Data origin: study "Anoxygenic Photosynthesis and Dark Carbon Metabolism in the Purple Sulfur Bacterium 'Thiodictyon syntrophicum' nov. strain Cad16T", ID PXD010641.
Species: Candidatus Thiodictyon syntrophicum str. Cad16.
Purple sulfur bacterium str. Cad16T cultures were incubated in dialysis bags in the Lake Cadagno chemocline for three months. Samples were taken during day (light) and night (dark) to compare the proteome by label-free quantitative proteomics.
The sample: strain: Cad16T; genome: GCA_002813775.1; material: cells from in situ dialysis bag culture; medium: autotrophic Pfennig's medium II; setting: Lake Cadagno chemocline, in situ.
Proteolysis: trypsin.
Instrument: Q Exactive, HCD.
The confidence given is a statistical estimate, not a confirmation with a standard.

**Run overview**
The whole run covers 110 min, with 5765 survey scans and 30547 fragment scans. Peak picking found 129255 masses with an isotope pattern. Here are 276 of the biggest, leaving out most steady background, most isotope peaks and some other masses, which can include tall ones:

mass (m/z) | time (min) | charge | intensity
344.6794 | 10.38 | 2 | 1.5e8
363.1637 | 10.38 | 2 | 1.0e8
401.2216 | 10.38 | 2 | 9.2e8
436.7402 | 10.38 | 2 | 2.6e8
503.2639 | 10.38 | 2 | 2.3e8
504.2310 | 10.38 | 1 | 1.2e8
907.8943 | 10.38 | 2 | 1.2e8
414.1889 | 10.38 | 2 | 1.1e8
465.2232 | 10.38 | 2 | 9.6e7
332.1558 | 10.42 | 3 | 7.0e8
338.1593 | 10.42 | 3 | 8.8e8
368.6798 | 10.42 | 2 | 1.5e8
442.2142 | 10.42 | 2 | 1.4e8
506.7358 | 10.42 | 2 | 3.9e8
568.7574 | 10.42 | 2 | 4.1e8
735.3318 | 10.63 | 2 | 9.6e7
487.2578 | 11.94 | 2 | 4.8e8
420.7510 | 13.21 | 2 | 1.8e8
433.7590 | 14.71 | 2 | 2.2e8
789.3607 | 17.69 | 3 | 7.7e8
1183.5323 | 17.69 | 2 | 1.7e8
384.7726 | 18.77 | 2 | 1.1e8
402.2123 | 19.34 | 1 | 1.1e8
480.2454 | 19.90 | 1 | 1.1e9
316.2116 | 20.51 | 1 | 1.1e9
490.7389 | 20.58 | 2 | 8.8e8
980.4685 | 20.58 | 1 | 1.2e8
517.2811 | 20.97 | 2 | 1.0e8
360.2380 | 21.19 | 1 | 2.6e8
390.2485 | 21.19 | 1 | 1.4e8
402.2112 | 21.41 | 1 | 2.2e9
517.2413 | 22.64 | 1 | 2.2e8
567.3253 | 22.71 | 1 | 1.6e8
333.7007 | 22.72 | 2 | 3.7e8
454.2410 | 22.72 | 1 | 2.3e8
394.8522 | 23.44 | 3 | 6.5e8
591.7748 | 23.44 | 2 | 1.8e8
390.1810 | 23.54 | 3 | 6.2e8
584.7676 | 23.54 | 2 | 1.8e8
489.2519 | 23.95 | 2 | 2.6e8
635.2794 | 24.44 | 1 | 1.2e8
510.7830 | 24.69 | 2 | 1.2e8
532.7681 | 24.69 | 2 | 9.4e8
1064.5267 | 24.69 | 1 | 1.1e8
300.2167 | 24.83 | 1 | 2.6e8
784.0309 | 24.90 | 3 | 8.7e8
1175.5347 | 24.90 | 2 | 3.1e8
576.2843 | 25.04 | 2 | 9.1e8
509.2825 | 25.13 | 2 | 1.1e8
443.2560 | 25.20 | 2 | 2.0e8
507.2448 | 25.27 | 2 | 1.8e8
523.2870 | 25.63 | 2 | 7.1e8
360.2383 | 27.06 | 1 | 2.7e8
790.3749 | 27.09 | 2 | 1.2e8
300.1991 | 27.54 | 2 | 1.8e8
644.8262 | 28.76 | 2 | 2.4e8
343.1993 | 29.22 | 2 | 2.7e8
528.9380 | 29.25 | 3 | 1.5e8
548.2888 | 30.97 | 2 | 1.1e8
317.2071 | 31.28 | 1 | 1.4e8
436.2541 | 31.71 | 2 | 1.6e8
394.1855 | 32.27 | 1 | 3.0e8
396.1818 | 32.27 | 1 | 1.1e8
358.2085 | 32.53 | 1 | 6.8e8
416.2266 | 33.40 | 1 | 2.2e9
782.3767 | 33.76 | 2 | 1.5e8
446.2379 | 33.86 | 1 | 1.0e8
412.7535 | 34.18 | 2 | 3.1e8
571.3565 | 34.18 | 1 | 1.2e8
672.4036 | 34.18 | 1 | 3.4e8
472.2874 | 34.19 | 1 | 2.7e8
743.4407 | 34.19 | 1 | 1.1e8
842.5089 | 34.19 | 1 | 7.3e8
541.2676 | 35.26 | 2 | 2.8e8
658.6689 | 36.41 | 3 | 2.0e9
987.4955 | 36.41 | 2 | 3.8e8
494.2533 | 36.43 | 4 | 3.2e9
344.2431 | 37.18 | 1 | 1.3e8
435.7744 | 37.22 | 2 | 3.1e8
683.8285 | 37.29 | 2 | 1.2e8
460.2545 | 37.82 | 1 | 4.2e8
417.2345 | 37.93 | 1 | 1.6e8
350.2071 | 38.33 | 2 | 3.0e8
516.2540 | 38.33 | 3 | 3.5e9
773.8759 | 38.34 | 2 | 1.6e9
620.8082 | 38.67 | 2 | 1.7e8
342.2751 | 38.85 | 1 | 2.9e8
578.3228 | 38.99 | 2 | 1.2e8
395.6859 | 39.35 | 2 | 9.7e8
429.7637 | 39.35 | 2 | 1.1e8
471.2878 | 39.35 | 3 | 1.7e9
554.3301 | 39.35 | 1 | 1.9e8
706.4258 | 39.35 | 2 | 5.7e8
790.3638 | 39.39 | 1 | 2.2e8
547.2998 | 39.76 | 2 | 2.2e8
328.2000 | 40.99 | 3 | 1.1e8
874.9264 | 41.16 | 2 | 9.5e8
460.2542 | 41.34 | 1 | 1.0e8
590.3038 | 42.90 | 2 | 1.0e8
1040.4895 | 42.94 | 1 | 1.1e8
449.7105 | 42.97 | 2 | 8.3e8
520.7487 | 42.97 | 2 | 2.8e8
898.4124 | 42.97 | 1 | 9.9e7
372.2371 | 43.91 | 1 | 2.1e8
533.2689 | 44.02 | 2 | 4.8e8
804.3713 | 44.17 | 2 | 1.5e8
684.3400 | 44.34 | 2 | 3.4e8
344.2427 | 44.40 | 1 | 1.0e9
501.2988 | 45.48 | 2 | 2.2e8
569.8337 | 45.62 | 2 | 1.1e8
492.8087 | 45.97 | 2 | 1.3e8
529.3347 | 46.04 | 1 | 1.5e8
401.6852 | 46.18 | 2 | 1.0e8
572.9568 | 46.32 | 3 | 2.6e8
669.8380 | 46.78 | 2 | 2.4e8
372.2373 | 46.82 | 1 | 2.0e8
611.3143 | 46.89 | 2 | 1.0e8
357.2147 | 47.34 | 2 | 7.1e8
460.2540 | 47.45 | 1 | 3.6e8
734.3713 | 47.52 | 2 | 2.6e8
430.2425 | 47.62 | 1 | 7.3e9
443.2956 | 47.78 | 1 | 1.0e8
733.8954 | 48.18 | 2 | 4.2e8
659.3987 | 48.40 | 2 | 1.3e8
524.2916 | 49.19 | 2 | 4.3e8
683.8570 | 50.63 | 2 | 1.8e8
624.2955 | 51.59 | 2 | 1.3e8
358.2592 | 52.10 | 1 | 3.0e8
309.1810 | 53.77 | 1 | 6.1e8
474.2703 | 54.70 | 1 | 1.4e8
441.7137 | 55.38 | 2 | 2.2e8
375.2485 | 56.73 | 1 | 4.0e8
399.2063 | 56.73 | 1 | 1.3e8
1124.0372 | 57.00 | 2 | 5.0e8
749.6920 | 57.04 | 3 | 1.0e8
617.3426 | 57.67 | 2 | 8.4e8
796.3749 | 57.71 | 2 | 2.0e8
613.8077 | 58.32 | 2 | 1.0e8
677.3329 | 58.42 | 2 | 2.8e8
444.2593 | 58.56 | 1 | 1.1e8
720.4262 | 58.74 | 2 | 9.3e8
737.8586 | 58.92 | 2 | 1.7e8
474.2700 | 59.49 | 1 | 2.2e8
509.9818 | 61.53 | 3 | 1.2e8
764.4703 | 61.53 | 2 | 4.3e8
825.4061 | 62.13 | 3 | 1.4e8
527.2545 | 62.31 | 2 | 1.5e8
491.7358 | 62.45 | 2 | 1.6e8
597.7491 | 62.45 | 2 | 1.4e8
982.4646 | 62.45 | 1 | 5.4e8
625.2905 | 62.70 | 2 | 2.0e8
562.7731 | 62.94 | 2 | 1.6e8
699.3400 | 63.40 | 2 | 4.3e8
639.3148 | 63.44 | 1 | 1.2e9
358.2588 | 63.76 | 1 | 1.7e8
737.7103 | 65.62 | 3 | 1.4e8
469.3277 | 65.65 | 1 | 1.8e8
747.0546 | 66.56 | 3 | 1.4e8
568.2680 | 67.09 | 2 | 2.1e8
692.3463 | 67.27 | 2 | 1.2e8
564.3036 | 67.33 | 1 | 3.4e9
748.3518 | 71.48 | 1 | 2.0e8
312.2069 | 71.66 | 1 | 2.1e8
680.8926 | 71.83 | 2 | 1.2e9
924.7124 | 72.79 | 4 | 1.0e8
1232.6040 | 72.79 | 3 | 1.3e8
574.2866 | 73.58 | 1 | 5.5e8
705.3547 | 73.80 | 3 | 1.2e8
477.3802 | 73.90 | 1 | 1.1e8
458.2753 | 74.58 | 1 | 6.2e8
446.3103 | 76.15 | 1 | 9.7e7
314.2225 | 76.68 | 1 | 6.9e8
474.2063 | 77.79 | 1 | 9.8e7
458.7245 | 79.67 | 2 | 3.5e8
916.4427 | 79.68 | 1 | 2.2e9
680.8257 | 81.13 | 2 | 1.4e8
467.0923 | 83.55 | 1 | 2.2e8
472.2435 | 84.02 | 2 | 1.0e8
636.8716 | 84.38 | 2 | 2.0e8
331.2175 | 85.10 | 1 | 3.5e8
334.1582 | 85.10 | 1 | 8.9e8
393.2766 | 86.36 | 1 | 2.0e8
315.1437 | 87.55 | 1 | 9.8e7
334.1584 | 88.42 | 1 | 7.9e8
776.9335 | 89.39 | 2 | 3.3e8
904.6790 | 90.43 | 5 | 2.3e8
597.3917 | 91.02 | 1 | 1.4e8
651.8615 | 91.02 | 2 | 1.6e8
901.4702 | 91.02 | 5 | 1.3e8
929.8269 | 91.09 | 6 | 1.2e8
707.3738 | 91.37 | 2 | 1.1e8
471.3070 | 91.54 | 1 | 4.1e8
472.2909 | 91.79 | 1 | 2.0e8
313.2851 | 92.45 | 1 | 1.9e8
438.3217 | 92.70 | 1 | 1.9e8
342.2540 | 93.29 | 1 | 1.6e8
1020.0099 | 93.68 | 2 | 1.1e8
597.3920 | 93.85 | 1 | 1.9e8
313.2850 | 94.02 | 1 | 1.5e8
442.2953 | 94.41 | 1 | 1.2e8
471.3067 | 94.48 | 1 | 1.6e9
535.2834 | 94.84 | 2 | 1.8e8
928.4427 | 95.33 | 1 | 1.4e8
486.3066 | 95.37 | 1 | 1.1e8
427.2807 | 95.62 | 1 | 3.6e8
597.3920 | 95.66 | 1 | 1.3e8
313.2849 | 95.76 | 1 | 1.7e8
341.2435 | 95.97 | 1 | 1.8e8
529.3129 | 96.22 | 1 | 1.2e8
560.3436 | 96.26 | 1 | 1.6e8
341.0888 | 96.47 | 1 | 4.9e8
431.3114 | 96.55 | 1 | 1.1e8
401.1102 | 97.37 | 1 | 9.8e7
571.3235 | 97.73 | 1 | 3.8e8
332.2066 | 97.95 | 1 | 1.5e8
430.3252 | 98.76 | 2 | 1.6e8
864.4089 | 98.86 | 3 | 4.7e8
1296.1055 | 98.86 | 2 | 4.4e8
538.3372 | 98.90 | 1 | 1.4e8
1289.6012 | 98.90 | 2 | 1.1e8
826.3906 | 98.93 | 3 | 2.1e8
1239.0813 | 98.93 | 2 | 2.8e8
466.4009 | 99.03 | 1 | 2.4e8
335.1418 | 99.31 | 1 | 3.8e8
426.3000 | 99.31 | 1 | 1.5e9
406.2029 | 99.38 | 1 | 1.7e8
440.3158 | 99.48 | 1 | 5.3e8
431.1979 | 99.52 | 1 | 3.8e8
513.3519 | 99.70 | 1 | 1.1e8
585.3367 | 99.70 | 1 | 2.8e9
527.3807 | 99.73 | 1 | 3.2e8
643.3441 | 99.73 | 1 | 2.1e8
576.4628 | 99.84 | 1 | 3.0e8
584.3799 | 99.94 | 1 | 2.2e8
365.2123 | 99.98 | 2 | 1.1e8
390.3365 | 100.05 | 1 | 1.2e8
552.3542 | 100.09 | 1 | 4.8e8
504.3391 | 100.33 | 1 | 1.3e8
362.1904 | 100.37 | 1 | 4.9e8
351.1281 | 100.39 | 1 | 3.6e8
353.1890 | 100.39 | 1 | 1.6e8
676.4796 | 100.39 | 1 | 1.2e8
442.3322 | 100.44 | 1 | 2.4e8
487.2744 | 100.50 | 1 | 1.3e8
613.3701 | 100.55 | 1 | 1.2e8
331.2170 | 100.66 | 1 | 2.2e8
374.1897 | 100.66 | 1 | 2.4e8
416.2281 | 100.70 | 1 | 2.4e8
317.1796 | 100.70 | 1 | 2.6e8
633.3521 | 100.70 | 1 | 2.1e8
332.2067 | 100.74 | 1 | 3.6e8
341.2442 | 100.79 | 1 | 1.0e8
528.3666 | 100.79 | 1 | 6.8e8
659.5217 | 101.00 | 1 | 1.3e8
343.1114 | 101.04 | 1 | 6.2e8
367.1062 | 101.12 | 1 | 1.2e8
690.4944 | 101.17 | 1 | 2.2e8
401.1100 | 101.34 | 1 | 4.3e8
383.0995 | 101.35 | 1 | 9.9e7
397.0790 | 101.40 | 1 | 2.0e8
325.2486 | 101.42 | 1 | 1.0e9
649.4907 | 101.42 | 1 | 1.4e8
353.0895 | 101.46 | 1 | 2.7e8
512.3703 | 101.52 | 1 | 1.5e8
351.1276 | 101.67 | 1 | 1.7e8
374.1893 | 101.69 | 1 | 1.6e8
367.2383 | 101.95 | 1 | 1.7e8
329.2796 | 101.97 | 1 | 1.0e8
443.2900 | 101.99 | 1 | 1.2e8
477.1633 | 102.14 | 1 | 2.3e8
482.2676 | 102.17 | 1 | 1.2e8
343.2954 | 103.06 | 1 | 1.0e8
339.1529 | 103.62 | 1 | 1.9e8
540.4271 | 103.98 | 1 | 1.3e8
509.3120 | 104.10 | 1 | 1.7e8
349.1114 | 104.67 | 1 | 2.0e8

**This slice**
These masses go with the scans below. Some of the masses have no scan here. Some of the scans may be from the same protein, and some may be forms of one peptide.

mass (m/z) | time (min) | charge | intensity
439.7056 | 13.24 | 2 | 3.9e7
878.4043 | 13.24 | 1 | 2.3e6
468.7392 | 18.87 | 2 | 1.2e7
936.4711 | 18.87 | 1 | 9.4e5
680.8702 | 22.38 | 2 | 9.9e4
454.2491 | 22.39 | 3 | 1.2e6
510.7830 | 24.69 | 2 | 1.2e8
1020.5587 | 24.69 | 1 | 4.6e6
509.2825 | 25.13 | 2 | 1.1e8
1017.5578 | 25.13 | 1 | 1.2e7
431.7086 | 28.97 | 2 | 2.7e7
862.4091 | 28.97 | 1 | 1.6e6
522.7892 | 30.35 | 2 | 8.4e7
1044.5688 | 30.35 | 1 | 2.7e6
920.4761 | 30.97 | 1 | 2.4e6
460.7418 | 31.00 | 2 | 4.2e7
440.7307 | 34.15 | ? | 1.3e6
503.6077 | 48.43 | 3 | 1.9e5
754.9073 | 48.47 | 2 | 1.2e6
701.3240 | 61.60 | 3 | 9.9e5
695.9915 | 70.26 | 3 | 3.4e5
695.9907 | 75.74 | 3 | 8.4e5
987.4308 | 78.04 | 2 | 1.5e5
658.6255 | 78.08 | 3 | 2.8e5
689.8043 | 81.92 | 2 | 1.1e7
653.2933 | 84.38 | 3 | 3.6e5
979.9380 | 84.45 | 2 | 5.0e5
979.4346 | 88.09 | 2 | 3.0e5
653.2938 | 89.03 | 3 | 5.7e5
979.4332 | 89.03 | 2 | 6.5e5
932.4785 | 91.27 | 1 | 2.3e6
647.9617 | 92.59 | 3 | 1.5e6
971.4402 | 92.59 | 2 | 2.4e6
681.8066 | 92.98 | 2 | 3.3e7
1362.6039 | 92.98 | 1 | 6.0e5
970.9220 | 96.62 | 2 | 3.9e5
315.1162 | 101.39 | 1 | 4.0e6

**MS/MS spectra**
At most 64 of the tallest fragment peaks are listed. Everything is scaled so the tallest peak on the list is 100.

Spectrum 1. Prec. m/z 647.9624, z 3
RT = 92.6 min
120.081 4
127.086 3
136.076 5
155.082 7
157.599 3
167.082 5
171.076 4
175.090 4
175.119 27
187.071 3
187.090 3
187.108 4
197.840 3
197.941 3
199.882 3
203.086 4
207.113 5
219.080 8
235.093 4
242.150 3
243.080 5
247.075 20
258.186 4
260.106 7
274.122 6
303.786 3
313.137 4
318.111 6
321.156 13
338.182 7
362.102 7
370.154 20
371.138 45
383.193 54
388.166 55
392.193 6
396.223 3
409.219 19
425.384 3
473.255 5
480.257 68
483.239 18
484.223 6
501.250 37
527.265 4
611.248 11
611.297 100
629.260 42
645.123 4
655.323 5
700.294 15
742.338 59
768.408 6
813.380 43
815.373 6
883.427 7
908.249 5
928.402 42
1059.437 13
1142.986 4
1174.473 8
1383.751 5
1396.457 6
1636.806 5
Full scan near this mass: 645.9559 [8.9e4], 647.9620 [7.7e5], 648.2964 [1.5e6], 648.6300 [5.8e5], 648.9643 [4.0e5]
Best candidate: QMQIPGLDMDAMMAAYR
Estimated confidence: 99%
Could also be: none
Peak identities:
int(PG-CO) 127.086
imm(Y) 136.076
int(PG) 155.082
int(AM-CO) 175.090
y1 175.119
int(DA) 187.071
int(AM) 203.086
int(DM-CO) 219.080
int(QI) 242.150
b2-NH3 243.080
int(DM) 247.075
b2 260.106
int(MAA) 274.122
int(MDA) 318.111
y2-NH3 321.156
y2 338.182
int(DMD) 362.102
b3-H2O 370.154
b3-NH3 371.138
int(PGLD) 383.193
b3 388.166
y3-NH3 392.193
int(QIPG) 396.223
y3 409.219
a4 473.255
y4 480.257
b4-H2O 483.239
b4-NH3 484.223
b4 501.250
y5 611.297
int(PGLDMD) 629.260
b6 655.323
y6 742.338
b7 768.408
y7 813.380
b8 883.427
y8 928.402
y9 1059.437
y10 1174.473

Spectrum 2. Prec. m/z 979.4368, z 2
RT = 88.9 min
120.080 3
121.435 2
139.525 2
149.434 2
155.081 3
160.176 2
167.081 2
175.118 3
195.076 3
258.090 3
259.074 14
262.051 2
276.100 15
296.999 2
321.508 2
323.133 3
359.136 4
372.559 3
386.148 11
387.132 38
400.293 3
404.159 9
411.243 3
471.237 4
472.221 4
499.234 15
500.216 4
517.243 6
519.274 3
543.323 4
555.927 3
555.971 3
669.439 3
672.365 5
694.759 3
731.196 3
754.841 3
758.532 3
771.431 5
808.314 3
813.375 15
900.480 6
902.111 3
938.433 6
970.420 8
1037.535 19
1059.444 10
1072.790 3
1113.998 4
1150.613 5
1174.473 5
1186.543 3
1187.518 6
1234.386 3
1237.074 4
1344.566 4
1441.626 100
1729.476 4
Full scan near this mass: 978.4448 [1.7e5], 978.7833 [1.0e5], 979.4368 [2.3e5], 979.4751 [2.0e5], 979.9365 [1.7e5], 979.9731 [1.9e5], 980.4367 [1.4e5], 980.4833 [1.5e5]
Compared with scan 1, this peptide measures about 15.99 Da heavier. The peaks in common include scan 1's y1, y7, y9 and y10. Shifted by that mass: scan 1's b2 to 276.100, b3 to 404.159, b4 to 517.243.
Best candidate: QM[+15.9949]QIPGLDMDAMMAAYR
Estimated confidence: 99%
Could also be: none
Peak identities:
int(PG) 155.081
y1 175.118
b2-H2O 258.090
b2-NH3 259.074
b2 276.100
b3-H2O 386.148
b3-NH3 387.132
b3 404.159
b4-H2O 499.234
b4-NH3 500.216
b4 517.243
y7 813.375
prec-H2O++ 970.420
y9 1059.444
y10 1174.473
y12 1344.566
y13 1441.626

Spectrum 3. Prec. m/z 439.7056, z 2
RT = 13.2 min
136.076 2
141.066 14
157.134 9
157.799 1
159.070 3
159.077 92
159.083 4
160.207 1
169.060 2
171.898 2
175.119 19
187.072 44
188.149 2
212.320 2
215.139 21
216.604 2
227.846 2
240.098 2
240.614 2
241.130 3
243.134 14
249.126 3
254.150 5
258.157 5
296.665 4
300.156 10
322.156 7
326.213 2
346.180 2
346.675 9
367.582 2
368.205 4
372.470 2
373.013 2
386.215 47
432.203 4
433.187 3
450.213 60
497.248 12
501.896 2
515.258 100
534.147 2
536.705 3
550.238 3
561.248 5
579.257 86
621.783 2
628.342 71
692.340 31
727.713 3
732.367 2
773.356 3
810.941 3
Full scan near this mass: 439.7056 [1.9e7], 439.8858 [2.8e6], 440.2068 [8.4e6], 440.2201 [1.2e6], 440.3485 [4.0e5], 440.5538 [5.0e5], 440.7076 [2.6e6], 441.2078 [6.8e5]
Best candidate: DALEQM[+15.9949]R
Estimated confidence: 99%
Could also be: none
Peak identities:
a2 159.077
b2-H2O 169.060
y1 175.119
b2 187.072
int(LE-CO) 215.139
int(LE) 243.134
y2-CH4SO 258.157
b3 300.156
y2 322.156
y5++ 346.675
y3-CH4SO 386.215
y3-H2O 432.203
y3-NH3 433.187
y3 450.213
y4-CH4SO 515.258
y4-H2O 561.248
y4 579.257
y5-CH4SO 628.342
y5 692.340

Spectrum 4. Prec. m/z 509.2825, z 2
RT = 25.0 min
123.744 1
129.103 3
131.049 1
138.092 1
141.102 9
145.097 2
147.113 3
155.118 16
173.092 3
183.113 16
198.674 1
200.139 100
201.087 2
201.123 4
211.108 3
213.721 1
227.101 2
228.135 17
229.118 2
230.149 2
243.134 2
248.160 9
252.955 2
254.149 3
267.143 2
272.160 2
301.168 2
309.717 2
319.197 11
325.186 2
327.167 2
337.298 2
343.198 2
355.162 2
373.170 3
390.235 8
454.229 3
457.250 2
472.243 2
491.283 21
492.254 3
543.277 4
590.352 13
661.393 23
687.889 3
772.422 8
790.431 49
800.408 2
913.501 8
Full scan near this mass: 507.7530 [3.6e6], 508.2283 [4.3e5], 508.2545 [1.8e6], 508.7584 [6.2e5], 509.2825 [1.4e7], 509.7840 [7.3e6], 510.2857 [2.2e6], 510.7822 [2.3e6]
Best candidate: NIEAVTAATK
Estimated confidence: 99%
Could also be: none
Peak identities:
y1-H2O 129.103
int(TA-CO) 145.097
y1 147.113
int(TA) 173.092
int(VT-H2O) 183.113
a2 200.139
int(EA) 201.087
int(VT) 201.123
b2-NH3 211.108
b2 228.135
y2-H2O 230.149
int(IE) 243.134
y2 248.160
int(AVT-H2O) 254.149
int(AVT) 272.160
y3 319.197
int(AVTA) 343.198
y4 390.235
y5 491.283
y6 590.352
y7 661.393
y8-H2O 772.422
y8 790.431

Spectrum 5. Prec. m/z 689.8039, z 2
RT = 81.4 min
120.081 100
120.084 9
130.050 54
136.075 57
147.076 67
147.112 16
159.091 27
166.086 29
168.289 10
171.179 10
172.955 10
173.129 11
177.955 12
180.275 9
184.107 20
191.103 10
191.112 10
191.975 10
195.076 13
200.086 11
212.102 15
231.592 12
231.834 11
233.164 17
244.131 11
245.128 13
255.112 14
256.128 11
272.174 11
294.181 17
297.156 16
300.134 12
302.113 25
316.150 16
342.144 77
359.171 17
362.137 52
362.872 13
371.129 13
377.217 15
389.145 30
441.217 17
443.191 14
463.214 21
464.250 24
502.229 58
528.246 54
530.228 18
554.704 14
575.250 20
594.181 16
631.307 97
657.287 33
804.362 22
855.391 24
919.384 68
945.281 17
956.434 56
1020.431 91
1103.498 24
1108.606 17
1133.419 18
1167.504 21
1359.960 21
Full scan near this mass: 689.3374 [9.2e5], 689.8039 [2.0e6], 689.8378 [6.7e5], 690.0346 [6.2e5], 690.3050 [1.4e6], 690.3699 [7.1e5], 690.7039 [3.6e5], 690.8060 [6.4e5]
Best candidate: NPFTDFESM[+15.9949]FK
Estimated confidence: 99%
Could also be: none
Peak identities:
imm(F) 120.081
y1 147.112
a2 184.107
b2-NH3 195.076
b2 212.102
y2 294.181
b3-NH3 342.144
b3 359.171
y3-CH4SO 377.217
y3 441.217
b4-NH3 443.191
y4-CH4SO 464.250
y4 528.246
b5 575.250
y5 657.287
y6 804.362
y7-CH4SO 855.391
y7 919.384
y8-CH4SO 956.434
y8 1020.431
y9-CH4SO 1103.498
y9 1167.504

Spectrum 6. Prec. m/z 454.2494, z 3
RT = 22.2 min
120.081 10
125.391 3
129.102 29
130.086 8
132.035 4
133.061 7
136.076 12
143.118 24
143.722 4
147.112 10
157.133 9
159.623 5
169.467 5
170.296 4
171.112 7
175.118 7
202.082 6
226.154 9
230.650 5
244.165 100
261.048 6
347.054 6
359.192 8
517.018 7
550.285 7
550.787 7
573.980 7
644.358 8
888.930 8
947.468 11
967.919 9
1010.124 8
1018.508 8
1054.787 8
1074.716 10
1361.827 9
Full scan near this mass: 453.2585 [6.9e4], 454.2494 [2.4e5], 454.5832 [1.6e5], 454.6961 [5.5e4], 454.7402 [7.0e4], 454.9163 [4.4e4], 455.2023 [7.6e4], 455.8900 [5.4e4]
Best candidate: VATSELSSVKDPK
Estimated confidence: 90%
Could also be: none
Peak identities:
y1-H2O 129.102
y1-NH3 130.086
a2 143.118
y1 147.112
b2 171.112
y2-H2O 226.154
y2 244.165
b4 359.192
b11-H2O++ 550.285
b11-NH3++ 550.787

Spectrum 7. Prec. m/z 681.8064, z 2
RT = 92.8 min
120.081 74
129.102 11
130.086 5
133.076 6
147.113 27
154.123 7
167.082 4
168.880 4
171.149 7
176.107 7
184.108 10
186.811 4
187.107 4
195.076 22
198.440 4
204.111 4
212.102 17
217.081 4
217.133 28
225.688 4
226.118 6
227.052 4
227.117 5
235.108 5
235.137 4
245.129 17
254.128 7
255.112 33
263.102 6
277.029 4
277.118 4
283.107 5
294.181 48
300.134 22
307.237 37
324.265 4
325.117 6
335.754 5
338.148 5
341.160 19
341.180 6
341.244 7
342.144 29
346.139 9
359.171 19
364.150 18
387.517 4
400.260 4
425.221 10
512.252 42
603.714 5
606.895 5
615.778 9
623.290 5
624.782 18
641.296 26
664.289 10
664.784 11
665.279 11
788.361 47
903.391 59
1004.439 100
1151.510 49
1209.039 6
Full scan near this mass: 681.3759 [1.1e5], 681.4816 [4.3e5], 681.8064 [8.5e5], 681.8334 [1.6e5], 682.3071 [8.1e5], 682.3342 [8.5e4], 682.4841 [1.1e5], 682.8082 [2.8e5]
Compared with scan 5, this peptide measures about 15.99 Da lighter. Shared peaks include that scan's b2, b3, y1 and y2. Shifted by that mass: scan 5's y3 to 425.221, y4 to 512.252, y5 to 641.296, y6 to 788.361, y7 to 903.391.
Best candidate: NPFTDFESMFK
Estimated confidence: 99%
Could also be: none
Peak identities:
imm(F) 120.081
y1-H2O 129.102
y1-NH3 130.086
y1 147.113
a2 184.108
b2-NH3 195.076
b2 212.102
int(TD) 217.081
int(PF-CO) 217.133
int(DF-CO) 235.108
int(PF) 245.129
int(DF) 263.102
int(FE) 277.118
y2 294.181
b3-H2O 341.160
b3-NH3 342.144
int(FTD-H2O) 346.139
b3 359.171
int(FTD) 364.150
y3 425.221
y4 512.252
y10-H2O++ 615.778
y5-H2O 623.290
y10++ 624.782
y5 641.296
y6 788.361
y7 903.391
y8 1004.439
y9 1151.510

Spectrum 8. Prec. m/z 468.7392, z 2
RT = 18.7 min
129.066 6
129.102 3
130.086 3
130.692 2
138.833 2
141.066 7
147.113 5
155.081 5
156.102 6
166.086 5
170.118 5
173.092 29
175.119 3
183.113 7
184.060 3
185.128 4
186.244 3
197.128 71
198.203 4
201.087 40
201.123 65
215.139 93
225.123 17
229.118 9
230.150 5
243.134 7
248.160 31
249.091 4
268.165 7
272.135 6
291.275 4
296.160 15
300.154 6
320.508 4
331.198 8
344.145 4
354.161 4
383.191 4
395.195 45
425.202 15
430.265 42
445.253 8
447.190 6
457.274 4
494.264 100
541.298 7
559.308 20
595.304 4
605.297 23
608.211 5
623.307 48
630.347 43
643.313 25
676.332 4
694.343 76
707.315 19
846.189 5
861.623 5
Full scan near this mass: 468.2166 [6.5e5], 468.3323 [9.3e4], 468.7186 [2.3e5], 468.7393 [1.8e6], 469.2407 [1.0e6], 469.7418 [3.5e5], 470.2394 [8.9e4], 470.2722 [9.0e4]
Best candidate: ELAEVM[+15.9949]TK
Estimated confidence: 99%
Could also be: none
Peak identities:
y1-H2O 129.102
y1-NH3 130.086
y1 147.113
int(AE-CO) 173.092
int(LA) 185.128
int(AE) 201.087
int(EV-CO) 201.123
a2 215.139
b2-H2O 225.123
int(EV) 229.118
y2-H2O 230.150
b2 243.134
y2 248.160
int(M[+15.9949]T) 249.091
b3-H2O 296.160
int(AEV) 300.154
y3-CH4SO 331.198
y3 395.195
b4-H2O 425.202
y4-CH4SO 430.265
int(AEVM[+15.9949]) 447.190
y4 494.264
y5-CH4SO 559.308
y5-H2O 605.297
y5 623.307
y6-CH4SO 630.347
y6-H2O 676.332
y6 694.343

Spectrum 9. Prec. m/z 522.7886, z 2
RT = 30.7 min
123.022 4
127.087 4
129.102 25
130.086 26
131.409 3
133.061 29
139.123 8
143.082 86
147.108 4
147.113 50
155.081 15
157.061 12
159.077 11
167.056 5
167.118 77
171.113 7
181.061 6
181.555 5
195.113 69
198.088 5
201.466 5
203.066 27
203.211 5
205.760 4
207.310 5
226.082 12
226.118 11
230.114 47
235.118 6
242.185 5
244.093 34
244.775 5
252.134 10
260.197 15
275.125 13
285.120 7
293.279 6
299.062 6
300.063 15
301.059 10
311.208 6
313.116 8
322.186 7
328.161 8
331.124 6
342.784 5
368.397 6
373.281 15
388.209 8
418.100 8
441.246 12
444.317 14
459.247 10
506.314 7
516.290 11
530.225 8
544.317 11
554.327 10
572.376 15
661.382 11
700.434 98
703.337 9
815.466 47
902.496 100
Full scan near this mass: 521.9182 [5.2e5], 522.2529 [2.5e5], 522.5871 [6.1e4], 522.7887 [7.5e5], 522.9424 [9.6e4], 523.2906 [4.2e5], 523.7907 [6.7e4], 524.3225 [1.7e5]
Best candidate: AASDGAQALIK
Estimated confidence: 99%
Could also be: none
Peak identities:
y1-H2O 129.102
y1-NH3 130.086
b2 143.082
y1 147.113
int(AS) 159.077
int(SD) 203.066
b3 230.114
y2-H2O 242.185
int(DGA) 244.093
y2 260.197
int(GAQA) 328.161
int(ASDG) 331.124
y3 373.281
y4 444.317
y5 572.376
y7 700.434
y8 815.466
y9 902.496

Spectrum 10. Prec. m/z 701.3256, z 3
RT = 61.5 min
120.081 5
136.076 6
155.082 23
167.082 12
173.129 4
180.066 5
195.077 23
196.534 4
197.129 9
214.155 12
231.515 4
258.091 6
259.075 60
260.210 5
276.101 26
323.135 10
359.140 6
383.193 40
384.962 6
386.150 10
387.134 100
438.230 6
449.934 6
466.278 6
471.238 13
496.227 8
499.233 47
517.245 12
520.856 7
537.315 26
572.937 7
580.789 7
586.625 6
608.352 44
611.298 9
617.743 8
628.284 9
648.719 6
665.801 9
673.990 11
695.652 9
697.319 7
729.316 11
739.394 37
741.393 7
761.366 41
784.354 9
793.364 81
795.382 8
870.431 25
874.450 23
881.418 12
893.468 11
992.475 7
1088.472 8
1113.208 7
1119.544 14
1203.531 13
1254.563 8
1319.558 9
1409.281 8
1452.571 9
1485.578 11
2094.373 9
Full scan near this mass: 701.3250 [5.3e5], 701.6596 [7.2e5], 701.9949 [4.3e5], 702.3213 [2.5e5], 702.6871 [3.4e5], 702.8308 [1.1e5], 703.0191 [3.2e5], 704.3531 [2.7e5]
Compared with scan 2, the neutral mass is about 144.10 Da heavier. The peaks in common include that scan's b2 and b4. Moved by the same mass: scan 2's y9 to 1203.531 (y10 here).
Best candidate: QM[+15.9949]QIPGLDM[+15.9949]DAMMAAYRK
Estimated confidence: 99%
Could also be: none
Peak identities:
imm(Y) 136.076
int(PG) 155.082
b2-H2O 258.091
b2-NH3 259.075
b2 276.101
int(PGLD) 383.193
b3-H2O 386.150
b3-NH3 387.134
y3 466.278
y8++ 471.238
b4-H2O 499.233
b4 517.245
y4 537.315
y5 608.352
prec-NH3+++ 695.652
y6 739.394
y14-CH4SO++ 761.366
y14-H2O++ 784.354
y14++ 793.364
y7 870.431
b8-H2O 881.418
y10 1203.531
y11-CH4SO 1254.563

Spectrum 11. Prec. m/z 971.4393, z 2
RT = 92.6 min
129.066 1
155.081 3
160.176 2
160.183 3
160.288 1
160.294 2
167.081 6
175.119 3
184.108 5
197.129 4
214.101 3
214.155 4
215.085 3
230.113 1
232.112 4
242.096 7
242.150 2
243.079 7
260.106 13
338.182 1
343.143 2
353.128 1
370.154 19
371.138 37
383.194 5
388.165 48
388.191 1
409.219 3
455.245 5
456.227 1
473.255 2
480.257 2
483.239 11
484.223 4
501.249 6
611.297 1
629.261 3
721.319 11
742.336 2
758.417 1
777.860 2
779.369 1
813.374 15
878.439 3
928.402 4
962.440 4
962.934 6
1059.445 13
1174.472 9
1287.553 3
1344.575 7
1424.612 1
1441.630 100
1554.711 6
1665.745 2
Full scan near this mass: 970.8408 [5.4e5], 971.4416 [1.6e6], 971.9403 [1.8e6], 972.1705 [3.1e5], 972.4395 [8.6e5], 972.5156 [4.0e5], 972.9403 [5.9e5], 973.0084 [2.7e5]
Same neutral mass as scan 1, in a different charge state and at about the same time. Shared peaks include that scan's y3, y4, y5, y6, y7, y8, y9 and y10.
Best candidate: QMQIPGLDMDAMMAAYR
Estimated confidence: 99%
Could also be: none
Peak identities:
int(PG) 155.081
y1 175.119
int(QI-CO) 214.155
a2 232.112
b2-H2O 242.096
int(QI) 242.150
b2-NH3 243.079
b2 260.106
y2 338.182
b3-H2O 370.154
b3-NH3 371.138
int(PGLD) 383.194
b3 388.165
y3 409.219
a4 473.255
y4 480.257
b4-H2O 483.239
b4-NH3 484.223
b4 501.249
y5 611.297
int(PGLDMD) 629.261
y13++ 721.319
y6 742.336
y14++ 777.860
y7 813.374
y8 928.402
prec-H2O++ 962.440
prec-NH3++ 962.934
y9 1059.445
y10 1174.472
y11 1287.553
y12 1344.575
y13-NH3 1424.612
y13 1441.630
y14 1554.711
y15-NH3 1665.745

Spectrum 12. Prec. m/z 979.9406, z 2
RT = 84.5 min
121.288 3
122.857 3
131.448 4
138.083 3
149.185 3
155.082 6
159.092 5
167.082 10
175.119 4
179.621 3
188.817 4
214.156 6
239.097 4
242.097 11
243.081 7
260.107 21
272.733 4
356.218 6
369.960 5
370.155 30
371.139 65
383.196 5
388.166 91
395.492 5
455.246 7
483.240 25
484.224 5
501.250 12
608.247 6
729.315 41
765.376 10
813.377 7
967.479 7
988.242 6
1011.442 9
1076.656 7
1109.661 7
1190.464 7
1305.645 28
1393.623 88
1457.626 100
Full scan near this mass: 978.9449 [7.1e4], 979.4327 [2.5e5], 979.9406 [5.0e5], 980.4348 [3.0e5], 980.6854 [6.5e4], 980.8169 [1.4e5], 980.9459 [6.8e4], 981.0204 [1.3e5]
Best candidate: QMQIPGLDM[+15.9949]DAMMAAYR selected as M+1
Estimated confidence: 90%
Could also be: none
Peak identities:
int(PG) 155.082
y1 175.119
b2-H2O 242.097
b2-NH3 243.081
b2 260.107
b3-H2O 370.155
b3-NH3 371.139
int(PGLD) 383.196
b3 388.166
b4-H2O 483.240
b4-NH3 484.224
b4 501.250
y13++ 729.315
y7 813.377
y9-CH4SO 1011.442
y10 1190.464
y13-CH4SO 1393.623
y13 1457.626

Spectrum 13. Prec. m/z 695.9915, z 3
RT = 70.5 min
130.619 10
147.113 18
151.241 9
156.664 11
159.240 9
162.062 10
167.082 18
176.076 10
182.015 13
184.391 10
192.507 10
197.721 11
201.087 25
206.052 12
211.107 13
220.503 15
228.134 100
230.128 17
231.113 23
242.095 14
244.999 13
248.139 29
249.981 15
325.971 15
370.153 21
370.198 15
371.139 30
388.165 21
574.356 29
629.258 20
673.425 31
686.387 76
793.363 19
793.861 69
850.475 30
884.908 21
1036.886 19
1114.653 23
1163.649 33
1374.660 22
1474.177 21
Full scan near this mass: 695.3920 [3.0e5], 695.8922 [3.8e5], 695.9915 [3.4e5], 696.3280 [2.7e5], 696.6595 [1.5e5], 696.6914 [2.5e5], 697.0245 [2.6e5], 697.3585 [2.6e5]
Best candidate: QMQIPGLDMDAM[+15.9949]MAAYRK
Estimated confidence: 20%
Could also be: QMQIPGLDM[+15.9949]DAMMAAYRK (20%); QMQIPGLDMDAMM[+15.9949]AAYRK (15%)
These differ only in where the modification sits.
Peak identities for the leading candidate:
y1 147.113
b2-H2O 242.095
b3-H2O 370.153
y6++ 370.198
b3-NH3 371.139
b3 388.165
y14++ 793.363

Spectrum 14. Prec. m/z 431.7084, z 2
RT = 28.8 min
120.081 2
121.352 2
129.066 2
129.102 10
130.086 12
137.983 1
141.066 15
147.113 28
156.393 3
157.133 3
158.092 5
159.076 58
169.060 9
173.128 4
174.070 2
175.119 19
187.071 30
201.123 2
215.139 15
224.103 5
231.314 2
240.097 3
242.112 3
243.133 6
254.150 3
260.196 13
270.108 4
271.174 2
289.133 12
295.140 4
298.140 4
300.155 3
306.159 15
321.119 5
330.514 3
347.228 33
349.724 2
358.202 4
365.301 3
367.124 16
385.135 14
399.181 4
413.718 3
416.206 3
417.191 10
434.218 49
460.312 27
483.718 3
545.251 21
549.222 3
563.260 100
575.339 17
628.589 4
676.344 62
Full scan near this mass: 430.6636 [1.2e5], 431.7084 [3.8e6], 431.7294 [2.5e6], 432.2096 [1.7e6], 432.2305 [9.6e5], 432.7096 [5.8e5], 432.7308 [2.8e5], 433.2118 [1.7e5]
Relative to scan 3, this peptide measures about 15.99 Da lighter. Shared peaks include scan 3's b2, b3 and y1. Shifted by that mass: scan 3's y2 to 306.159, y3 to 434.218, y4 to 563.260, y5 to 676.344.
Best candidate: DALEQMR
Estimated confidence: 99%
Could also be: none
Peak identities:
y1-NH3 158.092
a2 159.076
b2-H2O 169.060
y1 175.119
b2 187.071
int(LE-CO) 215.139
int(LE) 243.133
y2-NH3 289.133
b3 300.155
y2 306.159
y3-H2O 416.206
y3-NH3 417.191
y3 434.218
y4-H2O 545.251
y4 563.260
y5 676.344

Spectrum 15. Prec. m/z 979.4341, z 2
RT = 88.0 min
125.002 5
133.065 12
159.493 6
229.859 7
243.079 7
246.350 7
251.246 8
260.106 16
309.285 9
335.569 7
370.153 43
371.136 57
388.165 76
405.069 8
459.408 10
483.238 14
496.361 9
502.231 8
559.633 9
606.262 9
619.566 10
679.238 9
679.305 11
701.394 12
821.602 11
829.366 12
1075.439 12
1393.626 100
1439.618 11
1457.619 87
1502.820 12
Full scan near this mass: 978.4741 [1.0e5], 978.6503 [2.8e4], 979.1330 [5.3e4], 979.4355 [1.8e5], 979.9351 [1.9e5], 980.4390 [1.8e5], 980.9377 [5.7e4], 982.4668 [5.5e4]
Best candidate: QMQIPGLDMDAM[+15.9949]MAAYR
Estimated confidence: 45%
Could also be: QMQIPGLDMDAMM[+15.9949]AAYR (45%)
These differ only in where the modification sits.
Peak identities for the leading candidate:
b2-NH3 243.079
b2 260.106
b3-H2O 370.153
b3-NH3 371.136
b3 388.165
b4-H2O 483.238
y7 829.366
y9 1075.439
y13-CH4SO 1393.626
y13-H2O 1439.618
y13 1457.619

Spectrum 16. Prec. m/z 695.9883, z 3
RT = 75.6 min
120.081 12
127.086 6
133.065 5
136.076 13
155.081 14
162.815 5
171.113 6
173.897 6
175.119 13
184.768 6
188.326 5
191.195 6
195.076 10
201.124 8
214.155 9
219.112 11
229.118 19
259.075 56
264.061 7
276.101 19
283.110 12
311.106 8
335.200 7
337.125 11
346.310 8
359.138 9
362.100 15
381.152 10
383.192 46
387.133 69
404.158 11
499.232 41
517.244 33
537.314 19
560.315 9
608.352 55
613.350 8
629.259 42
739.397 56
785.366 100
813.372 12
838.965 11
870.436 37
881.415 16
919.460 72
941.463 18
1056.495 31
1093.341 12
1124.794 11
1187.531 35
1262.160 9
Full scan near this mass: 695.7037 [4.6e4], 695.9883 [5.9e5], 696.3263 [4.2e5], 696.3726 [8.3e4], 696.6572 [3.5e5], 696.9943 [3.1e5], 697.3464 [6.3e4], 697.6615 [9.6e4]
Against scan 10, this peptide measures about 16.01 Da lighter. Recurring here: that scan's b2, b4, y4, y5, y6 and y7. Moved by the same mass, divided by the ion's charge: scan 10's y10 to 1187.531, y14++ to 785.366.
Best candidate: QM[+15.9949]QIPGLDMDAMMAAYRK
Estimated confidence: 90%
Could also be: none
Peak identities:
int(PG-CO) 127.086
imm(Y) 136.076
int(PG) 155.081
int(GL) 171.113
int(LD-CO) 201.124
int(LD) 229.118
b2-NH3 259.075
b2 276.101
int(DMD) 362.100
int(PGLD) 383.192
b3-NH3 387.133
b3 404.158
b4-H2O 499.232
b4 517.244
y4 537.314
y5 608.352
int(PGLDMD) 629.259
y6 739.397
y14++ 785.366
y7 870.436
b8-H2O 881.415
y8 941.463
y9 1056.495
y10 1187.531

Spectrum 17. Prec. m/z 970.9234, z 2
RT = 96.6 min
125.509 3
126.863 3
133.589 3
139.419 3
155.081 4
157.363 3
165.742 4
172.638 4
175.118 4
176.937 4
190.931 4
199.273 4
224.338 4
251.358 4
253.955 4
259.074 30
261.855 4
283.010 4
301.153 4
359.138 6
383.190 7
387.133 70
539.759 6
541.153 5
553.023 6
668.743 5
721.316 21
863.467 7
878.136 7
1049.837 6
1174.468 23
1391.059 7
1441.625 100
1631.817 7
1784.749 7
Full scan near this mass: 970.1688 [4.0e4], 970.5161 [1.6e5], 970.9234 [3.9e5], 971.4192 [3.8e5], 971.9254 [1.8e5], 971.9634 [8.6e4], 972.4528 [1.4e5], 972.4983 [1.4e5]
Relative to scan 2, this peptide measures about 17.03 Da lighter. Recurring here: that scan's y1, y10 and y13. Moved by the same mass: that scan's b2 to 259.074, b3 to 387.133.
Best candidate: [-17.0265]-QM[+15.9949]QIPGLDMDAMMAAYR
Estimated confidence: 90%
Could also be: none
Peak identities:
int(PG) 155.081
y1 175.118
b2 259.074
a3 359.138
int(PGLD) 383.190
b3 387.133
y13++ 721.316
y10 1174.468
y13 1441.625

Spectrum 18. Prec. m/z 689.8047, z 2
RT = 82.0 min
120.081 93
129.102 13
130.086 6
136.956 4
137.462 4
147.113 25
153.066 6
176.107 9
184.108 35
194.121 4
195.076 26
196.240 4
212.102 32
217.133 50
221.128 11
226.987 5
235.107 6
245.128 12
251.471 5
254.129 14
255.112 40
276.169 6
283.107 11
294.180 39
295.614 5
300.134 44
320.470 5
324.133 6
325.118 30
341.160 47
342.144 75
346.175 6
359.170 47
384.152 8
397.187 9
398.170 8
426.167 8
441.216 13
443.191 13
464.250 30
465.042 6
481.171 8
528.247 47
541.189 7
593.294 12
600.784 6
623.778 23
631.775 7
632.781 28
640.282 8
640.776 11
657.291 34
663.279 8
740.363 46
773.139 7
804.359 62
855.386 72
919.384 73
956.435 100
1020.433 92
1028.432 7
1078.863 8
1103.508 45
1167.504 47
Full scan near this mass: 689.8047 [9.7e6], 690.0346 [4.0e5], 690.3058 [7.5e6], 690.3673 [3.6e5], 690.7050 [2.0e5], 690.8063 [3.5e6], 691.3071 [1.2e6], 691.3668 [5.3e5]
Same precursor as scan 5. Shared peaks include scan 5's y2, y3, y4, y5, y6, y7, y8 and y9.
Best candidate: NPFTDFESM[+15.9949]FK
Estimated confidence: 99%
Could also be: none
Peak identities:
imm(F) 120.081
y1-H2O 129.102
y1-NH3 130.086
y1 147.113
a2 184.108
b2-NH3 195.076
b2 212.102
int(PF-CO) 217.133
int(PF) 245.128
y2-H2O 276.169
y2 294.180
b3-H2O 341.160
b3-NH3 342.144
int(PFT) 346.175
b3 359.170
y3 441.216
b4-NH3 443.191
y4-CH4SO 464.250
y4 528.247
y5-CH4SO 593.294
y10-CH4SO++ 600.784
y10-H2O++ 623.778
y10++ 632.781
y5 657.291
y6-CH4SO 740.363
y6 804.359
y7-CH4SO 855.386
y7 919.384
y8-CH4SO 956.435
y8 1020.433
y9-CH4SO 1103.508
y9 1167.504

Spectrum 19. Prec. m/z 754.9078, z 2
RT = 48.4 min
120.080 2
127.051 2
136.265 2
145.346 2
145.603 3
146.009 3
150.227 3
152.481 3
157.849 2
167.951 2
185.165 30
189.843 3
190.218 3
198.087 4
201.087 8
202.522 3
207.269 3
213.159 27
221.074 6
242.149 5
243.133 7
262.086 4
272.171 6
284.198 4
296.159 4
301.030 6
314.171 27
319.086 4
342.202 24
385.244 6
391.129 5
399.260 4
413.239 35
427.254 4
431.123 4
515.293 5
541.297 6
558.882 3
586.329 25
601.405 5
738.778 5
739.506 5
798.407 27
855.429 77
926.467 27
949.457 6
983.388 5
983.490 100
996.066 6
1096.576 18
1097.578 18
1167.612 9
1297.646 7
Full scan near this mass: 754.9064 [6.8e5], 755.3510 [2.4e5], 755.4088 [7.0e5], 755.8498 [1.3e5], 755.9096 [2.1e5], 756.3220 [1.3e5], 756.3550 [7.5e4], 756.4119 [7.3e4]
Best candidate: VIEALGAGPDAAATPR
Estimated confidence: 99%
Could also be: none
Peak identities:
a2 185.165
int(EA) 201.087
b2 213.159
int(ALG) 242.149
int(IE) 243.133
y2 272.171
int(IEA-H2O) 296.159
int(IEA) 314.171
b3 342.202
a4 385.244
b4 413.239
int(IEAL) 427.254
y5 515.293
y6 586.329
y8 798.407
y9 855.429
y10 926.467
y11 983.490
y12 1096.576
y12 isotope 1097.578
y13 1167.612

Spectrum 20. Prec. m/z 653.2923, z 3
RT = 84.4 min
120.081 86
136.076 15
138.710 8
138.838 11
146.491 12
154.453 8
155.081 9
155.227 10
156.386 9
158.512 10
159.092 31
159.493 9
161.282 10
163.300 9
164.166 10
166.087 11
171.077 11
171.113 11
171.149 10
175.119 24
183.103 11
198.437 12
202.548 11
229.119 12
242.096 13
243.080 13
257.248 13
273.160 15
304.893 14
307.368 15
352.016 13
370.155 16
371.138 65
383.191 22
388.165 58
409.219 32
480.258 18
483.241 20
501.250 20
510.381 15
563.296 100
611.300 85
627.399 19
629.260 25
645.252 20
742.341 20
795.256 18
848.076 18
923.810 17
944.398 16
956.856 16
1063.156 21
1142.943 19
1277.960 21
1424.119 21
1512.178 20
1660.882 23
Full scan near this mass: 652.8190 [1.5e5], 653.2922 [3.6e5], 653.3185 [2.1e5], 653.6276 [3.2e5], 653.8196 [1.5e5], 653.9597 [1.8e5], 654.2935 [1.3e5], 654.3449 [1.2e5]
Against scan 1, this peptide measures about 15.99 Da heavier. Shared peaks include scan 1's b3, b4, y1, y3, y4, y5 and y6.
Best candidate: QMQIPGLDM[+15.9949]DAMMAAYR
Estimated confidence: 55%
Could also be: QMQIPGLDMDAM[+15.9949]MAAYR (30%)
These differ only in where the modification sits.
Peak identities for the leading candidate:
imm(Y) 136.076
y1 175.119
b2-H2O 242.096
b2-NH3 243.080
b3-H2O 370.155
b3-NH3 371.138
int(PGLD) 383.191
b3 388.165
y3 409.219
y4 480.258
b4-H2O 483.241
b4 501.250
y5 611.300
int(PGLDM[+15.9949]D) 645.252
y6 742.341

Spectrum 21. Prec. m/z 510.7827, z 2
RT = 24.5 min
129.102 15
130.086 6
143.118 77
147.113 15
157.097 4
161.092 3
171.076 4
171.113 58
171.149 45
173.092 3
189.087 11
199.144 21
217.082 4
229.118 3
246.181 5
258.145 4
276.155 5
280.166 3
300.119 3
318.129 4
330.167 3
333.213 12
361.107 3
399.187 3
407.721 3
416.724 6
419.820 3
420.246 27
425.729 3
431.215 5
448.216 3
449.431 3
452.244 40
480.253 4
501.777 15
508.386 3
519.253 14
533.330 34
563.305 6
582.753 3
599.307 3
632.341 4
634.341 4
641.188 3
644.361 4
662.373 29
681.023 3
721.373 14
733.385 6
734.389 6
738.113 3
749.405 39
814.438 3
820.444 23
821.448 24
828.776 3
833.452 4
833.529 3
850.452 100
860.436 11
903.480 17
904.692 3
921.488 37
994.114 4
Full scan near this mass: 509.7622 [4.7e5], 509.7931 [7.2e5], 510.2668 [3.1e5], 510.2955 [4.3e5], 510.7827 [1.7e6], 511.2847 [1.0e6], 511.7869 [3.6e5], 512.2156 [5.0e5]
Best candidate: VATSELSSVK
Estimated confidence: 99%
Could also be: none
Peak identities:
y1-H2O 129.102
y1-NH3 130.086
a2 143.118
y1 147.113
int(TS-CO) 161.092
int(TS-H2O) 171.076
b2 171.113
int(AT) 173.092
int(TS) 189.087
int(SE) 217.082
y2 246.181
int(TSE-H2O) 300.119
int(TSE) 318.129
int(SEL) 330.167
y3 333.213
y8-H2O++ 416.724
y4 420.246
y8++ 425.729
int(TSEL) 431.215
y9-H2O++ 452.244
prec-H2O++ 501.777
y5 533.330
y6-H2O 644.361
y6 662.373
y7 749.405
y8 850.452
y9-H2O 903.480
y9 921.488

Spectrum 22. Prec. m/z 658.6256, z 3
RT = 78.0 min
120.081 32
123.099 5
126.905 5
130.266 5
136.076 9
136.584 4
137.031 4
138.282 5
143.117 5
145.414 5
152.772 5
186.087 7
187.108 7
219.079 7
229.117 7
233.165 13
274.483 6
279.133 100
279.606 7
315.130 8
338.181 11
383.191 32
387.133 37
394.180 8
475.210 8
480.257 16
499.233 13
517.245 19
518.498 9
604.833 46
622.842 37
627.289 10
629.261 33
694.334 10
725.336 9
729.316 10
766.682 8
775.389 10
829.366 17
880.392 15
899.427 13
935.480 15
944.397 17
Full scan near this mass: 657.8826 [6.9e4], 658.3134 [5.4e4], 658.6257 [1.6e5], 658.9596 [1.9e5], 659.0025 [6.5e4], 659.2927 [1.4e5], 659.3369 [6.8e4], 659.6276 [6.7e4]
Against scan 16, the neutral mass is about 112.09 Da lighter. Recurring here: that scan's b4. Shifted by that mass, divided by the ion's charge: scan 16's y8 to 829.366 (y7 here), y9 to 944.397 (y8 here), y14++ to 729.316 (y13++ here).
Best candidate: QM[+15.9949]QIPGLDMDAMM[+15.9949]AAYR
Estimated confidence: 85%
Could also be: QM[+15.9949]QIPGLDMDAM[+15.9949]MAAYR (5%)
These differ only in where the modification sits.
Peak identities for the leading candidate:
imm(Y) 136.076
y2 338.181
int(PGLD) 383.191
b3-NH3 387.133
y4 480.257
b4-H2O 499.233
b4 517.245
y5 627.289
int(PGLDMD) 629.261
y6-CH4SO 694.334
y13++ 729.316
y7 829.366
y8-CH4SO 880.392
b8 899.427
y8 944.397

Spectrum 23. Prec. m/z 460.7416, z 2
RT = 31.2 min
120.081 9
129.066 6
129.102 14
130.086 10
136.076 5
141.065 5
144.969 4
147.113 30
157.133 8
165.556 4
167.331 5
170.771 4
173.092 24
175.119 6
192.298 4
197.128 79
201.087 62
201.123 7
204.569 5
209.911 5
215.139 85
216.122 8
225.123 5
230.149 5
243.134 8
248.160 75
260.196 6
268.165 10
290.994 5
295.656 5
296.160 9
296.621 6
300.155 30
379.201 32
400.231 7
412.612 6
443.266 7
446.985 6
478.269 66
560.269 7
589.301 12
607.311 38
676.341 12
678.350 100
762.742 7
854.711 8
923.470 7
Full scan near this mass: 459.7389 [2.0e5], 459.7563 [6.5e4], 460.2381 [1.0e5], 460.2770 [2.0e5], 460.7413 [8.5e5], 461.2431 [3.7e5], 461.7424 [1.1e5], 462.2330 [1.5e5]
Compared with scan 8, this peptide measures about 16.00 Da lighter. Recurring here: scan 8's b2, y1 and y2. Moved by the same mass: that scan's y3 to 379.201, y4 to 478.269, y5 to 607.311, y6 to 678.350.
Best candidate: ELAEVMTK
Estimated confidence: 99%
Could also be: none
Peak identities:
y1-H2O 129.102
y1-NH3 130.086
y1 147.113
int(AE-CO) 173.092
int(AE) 201.087
a2 215.139
b2-H2O 225.123
y2-H2O 230.149
b2 243.134
y2 248.160
b3-H2O 296.160
int(AEV) 300.155
y3 379.201
y4 478.269
y5-H2O 589.301
y5 607.311
y6 678.350

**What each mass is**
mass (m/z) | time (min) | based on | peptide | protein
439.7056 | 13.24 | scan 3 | DALEQM[+15.9949]R | Phasin domain-containing protein (A0A2K8U534)
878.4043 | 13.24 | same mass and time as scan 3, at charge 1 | DALEQM[+15.9949]R | Phasin domain-containing protein (A0A2K8U534)
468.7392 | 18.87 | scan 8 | ELAEVM[+15.9949]TK | Phasin domain-containing protein (A0A2K8U534)
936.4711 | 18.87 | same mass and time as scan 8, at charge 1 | ELAEVM[+15.9949]TK | Phasin domain-containing protein (A0A2K8U534)
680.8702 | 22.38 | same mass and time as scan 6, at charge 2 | VATSELSSVKDPK | Phasin domain-containing protein (A0A2K8U534)
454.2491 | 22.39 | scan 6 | VATSELSSVKDPK | Phasin domain-containing protein (A0A2K8U534)
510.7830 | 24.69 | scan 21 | VATSELSSVK | Phasin domain-containing protein (A0A2K8U534)
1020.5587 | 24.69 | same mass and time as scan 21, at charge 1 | VATSELSSVK | Phasin domain-containing protein (A0A2K8U534)
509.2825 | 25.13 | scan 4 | NIEAVTAATK | Phasin domain-containing protein (A0A2K8U534)
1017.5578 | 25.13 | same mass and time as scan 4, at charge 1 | NIEAVTAATK | Phasin domain-containing protein (A0A2K8U534)
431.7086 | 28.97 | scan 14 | DALEQMR | Phasin domain-containing protein (A0A2K8U534)
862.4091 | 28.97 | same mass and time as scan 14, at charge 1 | DALEQMR | Phasin domain-containing protein (A0A2K8U534)
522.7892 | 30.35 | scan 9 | AASDGAQALIK | Phasin domain-containing protein (A0A2K8U534)
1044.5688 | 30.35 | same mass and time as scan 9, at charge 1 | AASDGAQALIK | Phasin domain-containing protein (A0A2K8U534)
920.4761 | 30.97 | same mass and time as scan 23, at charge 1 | ELAEVMTK | Phasin domain-containing protein (A0A2K8U534)
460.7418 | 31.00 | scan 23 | ELAEVMTK | Phasin domain-containing protein (A0A2K8U534)
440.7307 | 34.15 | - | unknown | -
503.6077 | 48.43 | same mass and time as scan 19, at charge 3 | VIEALGAGPDAAATPR | Bacteriochlorophyll 4-vinyl reductase (A0A2K8UIR6)
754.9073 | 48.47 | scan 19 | VIEALGAGPDAAATPR | Bacteriochlorophyll 4-vinyl reductase (A0A2K8UIR6)
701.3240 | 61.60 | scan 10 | QM[+15.9949]QIPGLDM[+15.9949]DAMMAAYRK | Phasin domain-containing protein (A0A2K8U534)
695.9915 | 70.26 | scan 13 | QMQIPGLDMDAM[+15.9949]MAAYRK (only a guess) | Phasin domain-containing protein (A0A2K8U534), if the peptide is right
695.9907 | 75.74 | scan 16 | QM[+15.9949]QIPGLDMDAMMAAYRK | Phasin domain-containing protein (A0A2K8U534)
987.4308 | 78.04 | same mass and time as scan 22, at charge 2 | QM[+15.9949]QIPGLDMDAMM[+15.9949]AAYR (site uncertain) | Phasin domain-containing protein (A0A2K8U534)
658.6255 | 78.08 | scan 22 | QM[+15.9949]QIPGLDMDAMM[+15.9949]AAYR (site uncertain) | Phasin domain-containing protein (A0A2K8U534)
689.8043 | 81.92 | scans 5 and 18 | NPFTDFESM[+15.9949]FK | Phasin domain-containing protein (A0A2K8U534)
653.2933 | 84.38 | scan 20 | QMQIPGLDM[+15.9949]DAMMAAYR (site uncertain) | Phasin domain-containing protein (A0A2K8U534)
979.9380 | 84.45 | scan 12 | QMQIPGLDM[+15.9949]DAMMAAYR selected as M+1 | Phasin domain-containing protein (A0A2K8U534)
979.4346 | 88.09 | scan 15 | QMQIPGLDMDAM[+15.9949]MAAYR (site uncertain) | Phasin domain-containing protein (A0A2K8U534)
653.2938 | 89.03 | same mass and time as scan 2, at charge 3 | QM[+15.9949]QIPGLDMDAMMAAYR | Phasin domain-containing protein (A0A2K8U534)
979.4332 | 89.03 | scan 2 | QM[+15.9949]QIPGLDMDAMMAAYR | Phasin domain-containing protein (A0A2K8U534)
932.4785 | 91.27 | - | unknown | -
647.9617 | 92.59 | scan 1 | QMQIPGLDMDAMMAAYR | Phasin domain-containing protein (A0A2K8U534)
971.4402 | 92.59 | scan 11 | QMQIPGLDMDAMMAAYR | Phasin domain-containing protein (A0A2K8U534)
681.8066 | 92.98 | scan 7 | NPFTDFESMFK | Phasin domain-containing protein (A0A2K8U534)
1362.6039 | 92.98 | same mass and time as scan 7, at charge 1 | NPFTDFESMFK | Phasin domain-containing protein (A0A2K8U534)
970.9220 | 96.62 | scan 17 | [-17.0265]-QM[+15.9949]QIPGLDMDAMMAAYR | Phasin domain-containing protein (A0A2K8U534)
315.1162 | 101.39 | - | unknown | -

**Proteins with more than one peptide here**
- Scans 1, 2, 3, 4, 5, 6, 7, 8, 9, 10, 11, 12, 14, 15, 16, 17, 18, 20, 21, 22 and 23: 9 peptides of Phasin domain-containing protein (THSYN_06765, A0A2K8U534, Candidatus Thiodictyon). These scans cover residues 6-55, 63-82 and 105-112 of its 142 residues. Scan 13 may belong here too.